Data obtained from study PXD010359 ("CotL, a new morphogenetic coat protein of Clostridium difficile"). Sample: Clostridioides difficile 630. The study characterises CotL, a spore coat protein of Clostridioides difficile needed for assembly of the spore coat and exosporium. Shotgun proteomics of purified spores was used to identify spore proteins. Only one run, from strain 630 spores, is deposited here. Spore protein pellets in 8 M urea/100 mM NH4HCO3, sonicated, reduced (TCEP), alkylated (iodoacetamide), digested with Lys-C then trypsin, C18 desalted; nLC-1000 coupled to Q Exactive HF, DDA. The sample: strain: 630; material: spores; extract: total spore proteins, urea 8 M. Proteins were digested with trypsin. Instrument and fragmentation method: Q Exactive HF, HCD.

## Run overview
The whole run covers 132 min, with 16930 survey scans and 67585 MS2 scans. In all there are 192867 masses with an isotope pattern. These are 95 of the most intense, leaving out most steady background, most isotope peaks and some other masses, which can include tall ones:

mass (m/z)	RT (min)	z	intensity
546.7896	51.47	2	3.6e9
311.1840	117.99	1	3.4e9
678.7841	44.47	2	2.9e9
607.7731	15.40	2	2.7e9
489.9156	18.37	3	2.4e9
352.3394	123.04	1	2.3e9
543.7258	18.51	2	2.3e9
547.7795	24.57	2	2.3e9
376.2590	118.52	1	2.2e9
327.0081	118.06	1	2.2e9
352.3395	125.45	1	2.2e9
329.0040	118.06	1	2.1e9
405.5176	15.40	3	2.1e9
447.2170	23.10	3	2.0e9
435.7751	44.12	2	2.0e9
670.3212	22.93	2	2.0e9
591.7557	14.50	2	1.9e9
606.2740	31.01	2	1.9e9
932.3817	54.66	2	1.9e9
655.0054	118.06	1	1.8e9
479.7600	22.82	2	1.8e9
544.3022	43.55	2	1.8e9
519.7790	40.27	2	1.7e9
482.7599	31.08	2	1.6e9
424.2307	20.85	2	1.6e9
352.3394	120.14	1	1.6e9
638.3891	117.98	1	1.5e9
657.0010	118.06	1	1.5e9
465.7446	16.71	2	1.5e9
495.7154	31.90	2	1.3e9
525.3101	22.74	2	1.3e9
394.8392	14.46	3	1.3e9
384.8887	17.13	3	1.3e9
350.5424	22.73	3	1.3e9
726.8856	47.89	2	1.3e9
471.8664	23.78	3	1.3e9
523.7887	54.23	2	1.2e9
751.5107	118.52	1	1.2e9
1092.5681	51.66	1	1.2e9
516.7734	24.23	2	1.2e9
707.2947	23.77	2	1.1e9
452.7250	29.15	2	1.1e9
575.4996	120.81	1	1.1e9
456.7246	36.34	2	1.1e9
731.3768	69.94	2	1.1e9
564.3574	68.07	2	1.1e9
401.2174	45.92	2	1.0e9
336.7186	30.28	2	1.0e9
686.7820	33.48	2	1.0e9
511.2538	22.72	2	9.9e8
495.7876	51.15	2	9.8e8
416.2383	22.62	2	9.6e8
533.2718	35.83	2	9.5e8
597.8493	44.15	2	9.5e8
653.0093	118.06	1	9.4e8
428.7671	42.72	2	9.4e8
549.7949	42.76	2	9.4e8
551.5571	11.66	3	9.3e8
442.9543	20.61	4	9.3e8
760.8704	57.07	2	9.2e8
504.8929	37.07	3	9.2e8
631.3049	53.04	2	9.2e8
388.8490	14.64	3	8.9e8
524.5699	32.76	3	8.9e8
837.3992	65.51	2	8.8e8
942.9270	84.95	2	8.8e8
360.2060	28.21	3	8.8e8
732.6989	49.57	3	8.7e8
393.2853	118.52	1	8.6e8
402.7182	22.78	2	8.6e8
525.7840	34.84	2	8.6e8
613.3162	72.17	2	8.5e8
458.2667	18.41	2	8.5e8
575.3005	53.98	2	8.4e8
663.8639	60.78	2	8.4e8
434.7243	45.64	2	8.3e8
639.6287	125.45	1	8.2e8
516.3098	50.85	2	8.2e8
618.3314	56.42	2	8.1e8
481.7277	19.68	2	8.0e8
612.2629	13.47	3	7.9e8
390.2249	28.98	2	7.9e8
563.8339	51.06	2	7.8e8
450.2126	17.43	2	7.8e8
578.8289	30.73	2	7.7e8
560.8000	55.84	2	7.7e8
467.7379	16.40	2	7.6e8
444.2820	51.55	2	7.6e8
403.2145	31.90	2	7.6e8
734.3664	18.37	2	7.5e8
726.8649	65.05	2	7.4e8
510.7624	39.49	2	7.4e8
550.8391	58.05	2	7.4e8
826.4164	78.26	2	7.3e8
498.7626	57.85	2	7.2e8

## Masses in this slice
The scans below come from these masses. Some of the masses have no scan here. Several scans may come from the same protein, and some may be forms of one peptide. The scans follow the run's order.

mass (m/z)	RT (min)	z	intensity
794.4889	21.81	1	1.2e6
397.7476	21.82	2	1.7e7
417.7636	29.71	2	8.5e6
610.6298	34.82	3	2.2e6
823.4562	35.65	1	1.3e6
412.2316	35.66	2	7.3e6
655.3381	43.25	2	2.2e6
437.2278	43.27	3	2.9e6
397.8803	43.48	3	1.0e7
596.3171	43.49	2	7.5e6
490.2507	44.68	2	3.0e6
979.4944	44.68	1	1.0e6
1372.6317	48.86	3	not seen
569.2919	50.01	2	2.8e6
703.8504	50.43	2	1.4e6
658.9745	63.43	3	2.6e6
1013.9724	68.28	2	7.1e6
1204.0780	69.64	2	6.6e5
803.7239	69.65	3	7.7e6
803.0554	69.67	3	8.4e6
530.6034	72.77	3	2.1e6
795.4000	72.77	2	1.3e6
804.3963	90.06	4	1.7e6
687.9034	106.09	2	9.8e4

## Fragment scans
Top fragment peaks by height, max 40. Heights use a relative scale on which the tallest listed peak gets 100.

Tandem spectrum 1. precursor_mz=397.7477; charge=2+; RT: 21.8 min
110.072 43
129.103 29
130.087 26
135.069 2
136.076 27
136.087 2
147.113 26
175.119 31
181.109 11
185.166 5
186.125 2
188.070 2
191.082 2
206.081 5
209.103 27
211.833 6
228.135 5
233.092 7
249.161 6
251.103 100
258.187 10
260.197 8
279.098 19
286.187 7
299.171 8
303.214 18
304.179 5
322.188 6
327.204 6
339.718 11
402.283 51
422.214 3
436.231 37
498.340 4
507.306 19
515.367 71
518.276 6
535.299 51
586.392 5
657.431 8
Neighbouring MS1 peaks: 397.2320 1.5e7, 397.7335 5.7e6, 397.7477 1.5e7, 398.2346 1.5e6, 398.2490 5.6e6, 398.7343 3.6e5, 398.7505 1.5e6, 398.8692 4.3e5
Fragment annotation: 535.299 is b5, 110.072 is imm H, 436.231 is b4, 129.103 is y1-H2O, 209.103 is b2, 130.087 is y1-NH3, 147.113 is y1, 507.306 is a5, 181.109 is a2, 299.171 is int(AIN), 260.197 is y2, 657.431 is y6, 327.204 is int(INV), 322.188 is b3, 518.276 is b5-NH3, 304.179 is b3-H2O, 586.392 is y5
Peptide call: HAINVIK
Chance of being right: 0.99
Other contenders: none found

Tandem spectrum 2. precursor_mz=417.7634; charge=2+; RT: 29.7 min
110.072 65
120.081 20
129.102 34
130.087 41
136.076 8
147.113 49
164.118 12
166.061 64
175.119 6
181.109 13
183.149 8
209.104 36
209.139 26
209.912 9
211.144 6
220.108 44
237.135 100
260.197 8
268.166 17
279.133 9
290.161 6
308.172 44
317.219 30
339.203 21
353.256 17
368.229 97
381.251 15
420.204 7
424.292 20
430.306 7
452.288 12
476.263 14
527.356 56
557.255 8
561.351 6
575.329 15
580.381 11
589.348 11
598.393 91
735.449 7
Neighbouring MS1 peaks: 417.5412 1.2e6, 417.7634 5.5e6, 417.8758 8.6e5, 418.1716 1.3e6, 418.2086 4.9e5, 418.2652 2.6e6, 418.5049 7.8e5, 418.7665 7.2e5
Fragment annotation: 237.135 is b2, 368.229 is y7²⁺, 598.393 is y6, 110.072 is imm H, 527.356 is y5, 147.113 is y1, 308.172 is b3, 130.087 is y1-NH3, 209.104 is int(HA), 129.102 is y1-H2O, 317.219 is y3, 209.139 is a2, 339.203 is int(APIG), 268.166 is int(PIG), 575.329 is b6, 381.251 is int(PIGI), 181.109 is int(HA-CO), 183.149 is int(PI-CO), 260.197 is y2, 430.306 is y4, 735.449 is y7, 211.144 is int(PI), 290.161 is b3-H2O
Peptide call: VHAPIGIK
Chance of being right: 0.99
Other contenders: none found

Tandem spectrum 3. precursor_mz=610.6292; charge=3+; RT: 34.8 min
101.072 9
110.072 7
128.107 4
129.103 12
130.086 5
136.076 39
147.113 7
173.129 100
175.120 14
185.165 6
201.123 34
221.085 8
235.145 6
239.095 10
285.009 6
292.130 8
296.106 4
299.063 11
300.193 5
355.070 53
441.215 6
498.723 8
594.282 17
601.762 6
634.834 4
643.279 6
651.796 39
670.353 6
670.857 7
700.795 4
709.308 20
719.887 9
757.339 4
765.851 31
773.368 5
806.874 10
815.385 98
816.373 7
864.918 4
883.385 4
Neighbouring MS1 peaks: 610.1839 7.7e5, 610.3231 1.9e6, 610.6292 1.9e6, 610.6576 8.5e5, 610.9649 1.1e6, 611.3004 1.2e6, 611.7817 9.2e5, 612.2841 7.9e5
Fragment annotation: 173.129 is a2, 815.385 is y13²⁺, 651.796 is y10²⁺, 201.123 is b2, 765.851 is y12²⁺, 709.308 is y11²⁺, 594.282 is y9²⁺, 175.120 is y1, 806.874 is y13-NH3²⁺, 110.072 is imm H, 643.279 is y10-NH3²⁺, 773.368 is y6, 300.193 is b3, 757.339 is y12-NH3²⁺, 700.795 is y11-NH3²⁺, 864.918 is y14²⁺
Peptide call: TVVIDDREEFANHER
Chance of being right: 0.99
Other contenders: none found

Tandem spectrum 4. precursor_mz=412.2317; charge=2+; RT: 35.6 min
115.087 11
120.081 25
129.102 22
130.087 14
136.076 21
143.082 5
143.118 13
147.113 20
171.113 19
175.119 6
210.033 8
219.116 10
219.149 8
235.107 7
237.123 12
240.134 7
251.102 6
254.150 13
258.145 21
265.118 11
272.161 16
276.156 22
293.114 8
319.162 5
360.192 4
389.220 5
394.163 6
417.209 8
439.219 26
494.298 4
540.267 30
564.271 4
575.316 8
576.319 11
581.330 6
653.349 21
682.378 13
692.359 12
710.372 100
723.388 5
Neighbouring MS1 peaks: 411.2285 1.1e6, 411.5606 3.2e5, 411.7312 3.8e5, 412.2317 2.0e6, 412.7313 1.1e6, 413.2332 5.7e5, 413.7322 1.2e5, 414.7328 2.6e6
Fragment annotation: 710.372 is y6, 540.267 is y4, 439.219 is y3, 276.156 is y2, 129.102 is y1-H2O, 258.145 is y2-H2O, 136.076 is imm Y, 653.349 is y5, 147.113 is y1, 171.113 is b2, 272.161 is int(GLT), 130.087 is y1-NH3, 143.118 is a2, 254.150 is int(GLT-H2O), 237.123 is int(TY-CO), 692.359 is y6-H2O, 265.118 is int(TY), 293.114 is int(YE), 394.163 is int(TYE)
Peptide call: IGLTYEK
Chance of being right: 0.99
Other contenders: none found

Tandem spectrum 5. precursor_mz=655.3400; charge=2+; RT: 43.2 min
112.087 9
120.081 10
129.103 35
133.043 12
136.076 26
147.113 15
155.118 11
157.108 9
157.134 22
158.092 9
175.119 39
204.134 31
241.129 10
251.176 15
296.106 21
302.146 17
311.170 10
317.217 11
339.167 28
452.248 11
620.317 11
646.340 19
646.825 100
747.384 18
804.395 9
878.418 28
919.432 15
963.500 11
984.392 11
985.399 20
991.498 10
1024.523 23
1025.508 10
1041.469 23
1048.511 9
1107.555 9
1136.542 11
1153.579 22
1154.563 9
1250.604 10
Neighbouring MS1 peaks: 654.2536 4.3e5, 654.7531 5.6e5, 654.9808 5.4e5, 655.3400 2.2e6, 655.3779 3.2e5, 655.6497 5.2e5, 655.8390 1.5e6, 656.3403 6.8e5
Fragment annotation: 646.825 is precursor-NH3²⁺, 175.119 is y1, 878.418 is b8, 136.076 is imm Y, 1024.523 is y10, 747.384 is b7, 302.146 is y3-NH3, 620.317 is y6, 963.500 is a9, 1136.542 is y11-NH3, 991.498 is b9, 157.108 is y1-H2O, 1048.511 is b10, 112.087 is imm R-NH3, 158.092 is y1-NH3
Peptide call: REAGYIGMIGSR
Chance of being right: 0.99
Other contenders: none found

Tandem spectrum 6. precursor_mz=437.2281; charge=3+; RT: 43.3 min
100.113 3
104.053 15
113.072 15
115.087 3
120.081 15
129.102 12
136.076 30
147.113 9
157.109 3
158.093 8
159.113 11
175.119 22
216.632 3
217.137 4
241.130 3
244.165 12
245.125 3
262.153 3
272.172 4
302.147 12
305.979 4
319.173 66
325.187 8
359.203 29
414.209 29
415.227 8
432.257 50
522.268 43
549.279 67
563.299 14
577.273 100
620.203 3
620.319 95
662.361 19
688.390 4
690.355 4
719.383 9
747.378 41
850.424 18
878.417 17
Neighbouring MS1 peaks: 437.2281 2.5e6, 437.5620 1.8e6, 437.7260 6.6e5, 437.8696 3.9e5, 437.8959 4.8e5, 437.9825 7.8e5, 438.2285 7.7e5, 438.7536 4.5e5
Same neutral mass as scan 5, in a different charge state and at about the same time. Recurring here: that scan's b7, b8, y1 and y6.
Fragment annotation: 577.273 is b5, 620.319 is y6, 549.279 is a5, 319.173 is y3, 432.257 is y4, 747.378 is b7, 136.076 is imm Y, 414.209 is b4, 175.119 is y1, 662.361 is a6, 850.424 is a8, 878.417 is b8, 104.053 is imm M, 563.299 is y5, 302.147 is y3-NH3, 719.383 is a7, 415.227 is y4-NH3, 158.093 is y1-NH3, 690.355 is b6, 245.125 is y2-NH3, 216.632 is y4²⁺, 262.153 is y2, 157.109 is y1-H2O
Peptide call: REAGYIGMIGSR
Chance of being right: 0.99
Other contenders: none found

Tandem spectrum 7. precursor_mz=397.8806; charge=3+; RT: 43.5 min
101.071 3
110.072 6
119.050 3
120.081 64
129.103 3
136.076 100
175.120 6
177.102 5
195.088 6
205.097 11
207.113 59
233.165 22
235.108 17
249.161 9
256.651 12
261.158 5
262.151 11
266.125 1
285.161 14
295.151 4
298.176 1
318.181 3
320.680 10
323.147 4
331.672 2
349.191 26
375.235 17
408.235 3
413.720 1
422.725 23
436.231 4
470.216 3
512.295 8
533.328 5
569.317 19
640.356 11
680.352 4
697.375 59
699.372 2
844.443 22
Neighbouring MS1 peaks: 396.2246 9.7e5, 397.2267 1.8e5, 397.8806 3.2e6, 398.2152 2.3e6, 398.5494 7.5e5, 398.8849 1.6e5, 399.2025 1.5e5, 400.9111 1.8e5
Fragment annotation: 136.076 is imm Y, 120.081 is imm F, 697.375 is y7, 207.113 is a2, 349.191 is y7²⁺, 422.725 is y8²⁺, 233.165 is int(IF-CO), 844.443 is y8, 569.317 is y5, 375.235 is y3, 235.108 is b2, 285.161 is y5²⁺, 256.651 is y4²⁺, 205.097 is int(FG), 640.356 is y6, 262.151 is y2, 320.680 is y6²⁺, 512.295 is y4, 110.072 is imm H, 175.120 is y1, 195.088 is int(GH), 177.102 is int(FG-CO), 261.158 is int(IF), 323.147 is int(GAGH), 318.181 is int(IFG), 266.125 is int(AGH), 413.720 is y8-H2O²⁺
Peptide call: AYIFGAGHISR
Chance of being right: 0.99
Other contenders: none found

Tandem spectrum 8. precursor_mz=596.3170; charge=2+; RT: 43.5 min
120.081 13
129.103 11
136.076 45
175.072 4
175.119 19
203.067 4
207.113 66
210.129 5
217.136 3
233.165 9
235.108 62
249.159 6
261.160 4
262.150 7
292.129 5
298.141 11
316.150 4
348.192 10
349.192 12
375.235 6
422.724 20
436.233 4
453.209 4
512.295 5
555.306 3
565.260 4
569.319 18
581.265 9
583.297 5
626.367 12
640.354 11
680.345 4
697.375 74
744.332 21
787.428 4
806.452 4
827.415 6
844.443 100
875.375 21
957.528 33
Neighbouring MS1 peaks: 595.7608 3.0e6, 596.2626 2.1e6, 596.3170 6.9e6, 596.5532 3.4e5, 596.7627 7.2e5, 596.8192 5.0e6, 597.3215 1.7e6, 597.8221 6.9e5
Same neutral mass as scan 7, in a different charge state and at about the same time. The peaks in common include scan 7's y3, y4, y5, y6, y7, y7²⁺, y8 and y8²⁺.
Fragment annotation: 844.443 is y8, 697.375 is y7, 207.113 is a2, 235.108 is b2, 136.076 is imm Y, 957.528 is y9, 422.724 is y8²⁺, 175.119 is y1, 569.319 is y5, 120.081 is imm F, 349.192 is y7²⁺, 640.354 is y6, 348.192 is b3, 233.165 is int(IF-CO), 262.150 is y2, 827.415 is y8-NH3, 375.235 is y3, 512.295 is y4, 261.160 is int(IF), 680.345 is b7
Peptide call: AYIFGAGHISR
Chance of being right: 0.99
Other contenders: none found
Probably co-isolated: DSIMYQYDR/2 at m/z 595.76, with 203.067 is b2, 316.150 is b3, 453.209 is y3, 581.265 is y4, 744.332 is y5, 875.375 is y6

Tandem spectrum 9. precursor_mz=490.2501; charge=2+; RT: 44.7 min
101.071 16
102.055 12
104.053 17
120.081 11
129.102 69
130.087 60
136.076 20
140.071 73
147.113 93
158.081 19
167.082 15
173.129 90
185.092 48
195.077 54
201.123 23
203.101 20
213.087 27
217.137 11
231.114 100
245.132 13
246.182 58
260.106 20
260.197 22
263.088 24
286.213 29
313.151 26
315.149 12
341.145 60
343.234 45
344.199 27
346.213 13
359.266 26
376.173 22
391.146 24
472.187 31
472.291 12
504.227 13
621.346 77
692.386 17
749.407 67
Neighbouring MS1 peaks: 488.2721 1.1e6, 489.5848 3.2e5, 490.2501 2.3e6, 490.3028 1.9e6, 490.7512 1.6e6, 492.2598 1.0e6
Fragment annotation: 147.113 is y1, 621.346 is y5, 129.102 is y1-H2O, 749.407 is y7, 341.145 is b4-H2O, 130.087 is y1-NH3, 246.182 is y2, 472.187 is b5-H2O, 213.087 is b2-H2O, 344.199 is int(MIV), 359.266 is y3, 391.146 is int(GAMM), 376.173 is int(MMI), 203.101 is a2, 260.106 is int(GAM), 692.386 is y6, 104.053 is imm M, 102.055 is a1
Peptide call: ETGAMMIVK
Chance of being right: 0.98
Other contenders: none found

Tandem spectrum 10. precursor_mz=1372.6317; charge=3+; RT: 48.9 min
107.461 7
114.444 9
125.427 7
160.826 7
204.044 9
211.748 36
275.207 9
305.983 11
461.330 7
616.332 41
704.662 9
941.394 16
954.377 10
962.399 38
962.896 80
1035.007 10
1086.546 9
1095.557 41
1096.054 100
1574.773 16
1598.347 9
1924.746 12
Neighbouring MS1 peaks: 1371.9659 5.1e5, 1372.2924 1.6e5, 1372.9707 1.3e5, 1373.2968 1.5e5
Fragment annotation: nothing assigned
Peptide call: none found

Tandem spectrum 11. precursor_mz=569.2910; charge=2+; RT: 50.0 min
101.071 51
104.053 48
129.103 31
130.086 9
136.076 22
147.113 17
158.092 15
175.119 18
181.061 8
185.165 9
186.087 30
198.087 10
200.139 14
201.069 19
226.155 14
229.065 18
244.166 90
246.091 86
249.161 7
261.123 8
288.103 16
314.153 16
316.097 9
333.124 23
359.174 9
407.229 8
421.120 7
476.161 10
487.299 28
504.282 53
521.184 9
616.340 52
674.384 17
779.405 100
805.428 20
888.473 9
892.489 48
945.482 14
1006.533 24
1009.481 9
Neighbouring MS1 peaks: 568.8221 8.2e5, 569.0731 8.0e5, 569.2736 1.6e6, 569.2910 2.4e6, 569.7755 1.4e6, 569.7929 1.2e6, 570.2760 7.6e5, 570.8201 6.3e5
Fragment annotation: 779.405 is y6, 246.091 is b2, 616.340 is y5, 101.071 is imm Q, 892.489 is y7, 104.053 is imm M, 487.299 is y4, 1006.533 is y8, 136.076 is imm Y, 229.065 is b2-NH3, 175.119 is y1, 158.092 is y1-NH3, 359.174 is b3
Peptide call: MNIYEQAIR
Chance of being right: 0.99
Other contenders: none found

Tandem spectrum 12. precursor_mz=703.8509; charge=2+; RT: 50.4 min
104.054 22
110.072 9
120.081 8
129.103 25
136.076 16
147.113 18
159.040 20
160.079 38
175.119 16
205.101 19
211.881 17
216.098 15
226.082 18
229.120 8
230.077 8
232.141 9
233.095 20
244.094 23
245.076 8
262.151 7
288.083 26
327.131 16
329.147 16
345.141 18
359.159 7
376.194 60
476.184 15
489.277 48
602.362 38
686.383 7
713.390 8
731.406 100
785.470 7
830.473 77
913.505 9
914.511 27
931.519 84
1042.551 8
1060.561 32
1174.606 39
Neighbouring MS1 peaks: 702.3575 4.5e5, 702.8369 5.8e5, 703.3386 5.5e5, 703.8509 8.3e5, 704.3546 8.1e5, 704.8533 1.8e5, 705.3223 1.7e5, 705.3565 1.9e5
Fragment annotation: 731.406 is y7, 931.519 is y9, 830.473 is y8, 376.194 is y4, 489.277 is y5, 1174.606 is y11, 602.362 is y6, 1060.561 is y10, 244.094 is int(NE), 104.054 is imm M, 233.095 is b2, 205.101 is a2, 226.082 is int(NE-H2O), 345.141 is int(TNE), 327.131 is int(TNE-H2O), 175.119 is y1, 476.184 is b4, 216.098 is int(TN), 232.141 is y2, 913.505 is y9-H2O, 1042.551 is y10-H2O, 713.390 is y7-H2O, 229.120 is int(VE)
Peptide call: MTNETVEIIGSGR
Chance of being right: 0.99
Other contenders: none found

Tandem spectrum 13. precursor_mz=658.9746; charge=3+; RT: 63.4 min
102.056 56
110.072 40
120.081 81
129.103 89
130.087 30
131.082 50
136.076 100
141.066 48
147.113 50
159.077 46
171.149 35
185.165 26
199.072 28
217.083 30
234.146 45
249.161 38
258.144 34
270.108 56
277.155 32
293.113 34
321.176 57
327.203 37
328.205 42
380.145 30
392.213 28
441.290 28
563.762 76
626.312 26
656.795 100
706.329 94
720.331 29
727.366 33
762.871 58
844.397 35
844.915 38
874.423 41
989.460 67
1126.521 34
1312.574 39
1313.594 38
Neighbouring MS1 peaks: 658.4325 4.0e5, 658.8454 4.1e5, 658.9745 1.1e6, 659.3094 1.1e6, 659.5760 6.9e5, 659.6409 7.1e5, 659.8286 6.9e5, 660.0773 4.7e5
Fragment annotation: 656.795 is y12²⁺, 136.076 is imm Y, 706.329 is y13²⁺, 129.103 is y1-H2O, 120.081 is imm F, 563.762 is y10²⁺, 989.460 is y9, 762.871 is y14²⁺, 321.176 is y3, 270.108 is b3-H2O, 102.056 is imm E, 147.113 is y1, 131.082 is a2, 141.066 is b2-H2O, 159.077 is b2, 234.146 is y2, 874.423 is y8, 110.072 is imm H, 1312.574 is y12, 249.161 is int(YL-CO), 844.397 is y15²⁺, 1126.521 is y10, 293.113 is int(EY), 727.366 is y7, 277.155 is int(YL), 217.083 is int(SE), 380.145 is int(SEY), 130.087 is y1-NH3, 199.072 is int(SE-H2O), 392.213 is y4, 626.312 is y6
Peptide call: ASEYLVGEHDFTSFASSK
Chance of being right: 0.99
Other contenders: none found

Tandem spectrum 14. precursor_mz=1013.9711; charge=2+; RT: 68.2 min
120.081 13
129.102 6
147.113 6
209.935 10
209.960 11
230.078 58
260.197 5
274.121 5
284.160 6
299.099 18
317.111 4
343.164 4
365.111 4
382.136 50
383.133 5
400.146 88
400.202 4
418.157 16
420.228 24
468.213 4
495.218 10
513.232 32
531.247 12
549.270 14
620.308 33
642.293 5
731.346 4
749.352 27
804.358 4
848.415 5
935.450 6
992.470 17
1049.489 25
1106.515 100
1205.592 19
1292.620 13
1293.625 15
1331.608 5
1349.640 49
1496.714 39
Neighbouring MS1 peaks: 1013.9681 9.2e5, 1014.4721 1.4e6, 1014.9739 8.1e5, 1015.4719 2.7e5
Fragment annotation: 1106.515 is y11, 400.146 is b4-H2O, 230.078 is b2, 1349.640 is y14, 1496.714 is y15, 620.308 is y5, 513.232 is b5-H2O, 749.352 is y6, 1049.489 is y10, 420.228 is y3, 1205.592 is y12, 299.099 is b3-H2O, 992.470 is y9, 418.157 is b4, 1293.625 is y13 iso1, 549.270 is y4, 120.081 is imm F, 1292.620 is y13, 531.247 is b5, 935.450 is y8, 129.102 is y1-H2O, 147.113 is y1, 848.415 is y7, 274.121 is int(C(cam)I), 260.197 is y2, 804.358 is b8-H2O, 731.346 is y6-H2O, 317.111 is b3
Peptide call: NDSTIFGSVGGGSVEAEC(cam)IK
Chance of being right: 0.99
Other contenders: none found

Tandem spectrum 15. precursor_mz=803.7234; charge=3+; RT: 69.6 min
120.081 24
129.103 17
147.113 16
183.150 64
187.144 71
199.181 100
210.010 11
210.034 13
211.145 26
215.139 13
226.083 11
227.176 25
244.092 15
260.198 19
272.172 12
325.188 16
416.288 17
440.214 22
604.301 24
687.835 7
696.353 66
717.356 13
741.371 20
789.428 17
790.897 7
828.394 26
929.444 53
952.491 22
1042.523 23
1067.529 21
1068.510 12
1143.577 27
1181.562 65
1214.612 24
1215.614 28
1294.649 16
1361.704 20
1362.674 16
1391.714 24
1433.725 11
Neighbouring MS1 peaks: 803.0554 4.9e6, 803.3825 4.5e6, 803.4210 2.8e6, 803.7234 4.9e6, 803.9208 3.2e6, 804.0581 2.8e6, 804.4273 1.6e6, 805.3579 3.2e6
Fragment annotation: 199.181 is a2, 929.444 is y9, 1215.614 is y12 iso1, 1143.577 is y11, 828.394 is y8, 227.176 is b2, 604.301 is y6, 120.081 is imm F, 1214.612 is y12, 1042.523 is y10, 1361.704 is y13, 741.371 is y7, 272.172 is y2, 1068.510 is b20²⁺
Peptide call: LIENNEDFAFATITSHSGSTPR picked at isotope +2
Chance of being right: 0.85
Other contenders: none found

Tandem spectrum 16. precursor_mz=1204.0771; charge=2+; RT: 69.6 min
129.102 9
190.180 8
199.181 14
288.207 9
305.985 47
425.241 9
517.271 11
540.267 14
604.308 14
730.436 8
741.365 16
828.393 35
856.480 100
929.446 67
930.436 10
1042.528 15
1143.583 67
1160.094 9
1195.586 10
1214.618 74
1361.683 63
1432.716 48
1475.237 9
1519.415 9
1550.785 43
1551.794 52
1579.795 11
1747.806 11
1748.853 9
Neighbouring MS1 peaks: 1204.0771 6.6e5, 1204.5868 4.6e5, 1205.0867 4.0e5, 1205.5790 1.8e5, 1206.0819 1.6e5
Fragment annotation: 1214.618 is y12, 1143.583 is y11, 929.446 is y9, 1361.683 is y13, 1432.716 is y14, 828.393 is y8, 741.365 is y7, 1042.528 is y10, 199.181 is a2, 604.308 is y6, 1579.795 is b14, 517.271 is y5, 1195.586 is precursor-NH3²⁺
Peptide call: LIENNEDFAFATITSHSGSTPR
Chance of being right: 0.90
Other contenders: none found

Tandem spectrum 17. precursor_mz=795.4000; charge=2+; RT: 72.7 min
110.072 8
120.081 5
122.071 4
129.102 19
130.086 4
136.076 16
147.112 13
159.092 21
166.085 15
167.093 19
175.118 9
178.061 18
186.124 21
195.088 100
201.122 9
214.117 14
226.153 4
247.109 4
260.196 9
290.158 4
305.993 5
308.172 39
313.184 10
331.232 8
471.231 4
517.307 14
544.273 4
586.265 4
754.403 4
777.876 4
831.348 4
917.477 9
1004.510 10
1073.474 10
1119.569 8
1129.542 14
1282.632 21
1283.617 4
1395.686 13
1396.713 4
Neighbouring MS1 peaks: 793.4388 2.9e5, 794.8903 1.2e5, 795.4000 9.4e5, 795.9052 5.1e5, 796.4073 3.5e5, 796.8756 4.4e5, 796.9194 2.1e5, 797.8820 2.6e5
Fragment annotation: 195.088 is b2, 308.172 is b3, 1282.632 is y11, 159.092 is imm W, 167.093 is a2, 129.102 is y1-H2O, 136.076 is imm Y, 517.307 is y4, 147.112 is y1, 1073.474 is b10, 260.196 is y2, 331.232 is y3, 1119.569 is y10, 110.072 is imm H, 290.158 is b3-H2O, 471.231 is b4, 586.265 is b5, 130.086 is y1-NH3, 831.348 is b8
Peptide call: GHLYDSSALEWALK
Chance of being right: 0.99
Other contenders: none found

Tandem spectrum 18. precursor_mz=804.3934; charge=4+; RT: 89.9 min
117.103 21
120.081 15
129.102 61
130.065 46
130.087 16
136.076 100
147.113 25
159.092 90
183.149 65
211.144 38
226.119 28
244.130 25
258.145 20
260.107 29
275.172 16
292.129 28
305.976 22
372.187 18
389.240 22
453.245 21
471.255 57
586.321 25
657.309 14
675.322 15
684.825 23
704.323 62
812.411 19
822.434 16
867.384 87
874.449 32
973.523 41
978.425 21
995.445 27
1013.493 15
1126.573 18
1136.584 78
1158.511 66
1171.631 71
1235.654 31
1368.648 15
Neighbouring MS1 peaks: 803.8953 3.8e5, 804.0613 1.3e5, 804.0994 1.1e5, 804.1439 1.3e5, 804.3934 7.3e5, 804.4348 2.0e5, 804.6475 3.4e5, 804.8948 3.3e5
Fragment annotation: nothing assigned
Peptide call: unidentified

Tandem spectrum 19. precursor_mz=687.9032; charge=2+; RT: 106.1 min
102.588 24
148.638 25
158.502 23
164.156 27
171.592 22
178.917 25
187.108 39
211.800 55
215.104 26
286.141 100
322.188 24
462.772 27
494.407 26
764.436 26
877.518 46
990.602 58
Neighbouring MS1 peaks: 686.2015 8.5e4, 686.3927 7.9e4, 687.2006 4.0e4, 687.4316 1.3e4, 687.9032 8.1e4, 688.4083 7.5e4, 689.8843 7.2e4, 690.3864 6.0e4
Fragment annotation: 286.141 is b3, 990.602 is y8, 877.518 is y7, 187.108 is a2, 215.104 is b2, 764.436 is y6, 322.188 is y2
Peptide call: DVAVILSLLEFR
Chance of being right: 0.99
Other contenders: none found

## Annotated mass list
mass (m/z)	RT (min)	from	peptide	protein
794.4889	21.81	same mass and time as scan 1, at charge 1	HAINVIK	Xanthine dehydrogenase accessory factor (Q18C81)
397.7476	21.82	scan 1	HAINVIK	Xanthine dehydrogenase accessory factor (Q18C81)
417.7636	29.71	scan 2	VHAPIGIK	Xanthine dehydrogenase accessory factor (Q18C81)
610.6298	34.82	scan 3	TVVIDDREEFANHER	Xanthine dehydrogenase accessory factor (Q18C81)
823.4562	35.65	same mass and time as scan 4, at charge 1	IGLTYEK	Xanthine dehydrogenase accessory factor (Q18C81)
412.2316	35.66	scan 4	IGLTYEK	Xanthine dehydrogenase accessory factor (Q18C81)
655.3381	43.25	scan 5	REAGYIGMIGSR	Xanthine dehydrogenase accessory factor (Q18C81)
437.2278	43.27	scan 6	REAGYIGMIGSR	Xanthine dehydrogenase accessory factor (Q18C81)
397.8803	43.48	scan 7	AYIFGAGHISR	Xanthine dehydrogenase accessory factor (Q18C81)
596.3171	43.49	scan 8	AYIFGAGHISR	Xanthine dehydrogenase accessory factor (Q18C81)
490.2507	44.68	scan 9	ETGAMMIVK	Xanthine dehydrogenase accessory factor (Q18C81)
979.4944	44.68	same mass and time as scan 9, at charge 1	ETGAMMIVK	Xanthine dehydrogenase accessory factor (Q18C81)
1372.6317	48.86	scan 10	unlabelled	-
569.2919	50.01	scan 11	MNIYEQAIR	Xanthine dehydrogenase accessory factor (Q18C81)
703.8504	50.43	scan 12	MTNETVEIIGSGR	truA2
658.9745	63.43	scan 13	ASEYLVGEHDFTSFASSK	truA2
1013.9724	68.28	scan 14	NDSTIFGSVGGGSVEAEC(cam)IK	Xanthine dehydrogenase accessory factor (Q18C81)
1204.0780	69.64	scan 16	LIENNEDFAFATITSHSGSTPR	Xanthine dehydrogenase accessory factor (Q18C81)
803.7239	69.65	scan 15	LIENNEDFAFATITSHSGSTPR picked at isotope +2	Xanthine dehydrogenase accessory factor (Q18C81)
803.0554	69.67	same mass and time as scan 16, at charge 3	LIENNEDFAFATITSHSGSTPR	Xanthine dehydrogenase accessory factor (Q18C81)
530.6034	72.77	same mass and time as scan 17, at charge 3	GHLYDSSALEWALK	Xanthine dehydrogenase accessory factor (Q18C81)
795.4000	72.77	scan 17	GHLYDSSALEWALK	Xanthine dehydrogenase accessory factor (Q18C81)
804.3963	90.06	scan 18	unlabelled	-
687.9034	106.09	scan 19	DVAVILSLLEFR	Xanthine dehydrogenase accessory factor (Q18C81)

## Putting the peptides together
- Scans 1, 2, 3, 4, 5, 6, 7, 8, 9, 11, 14, 15, 16, 17 and 19: 12 peptides of Xanthine dehydrogenase accessory factor (CD630_15610, Q18C81). These scans cover residues 1-67, 123-160, 192-217, 220-226 and 240-247 of its 273 residues.
- Scans 12 and 13: 2 peptides of tRNA pseudouridine synthase A (truA2, Q186Z4). These scans cover residues 39-51 and 144-161 of its 245 residues.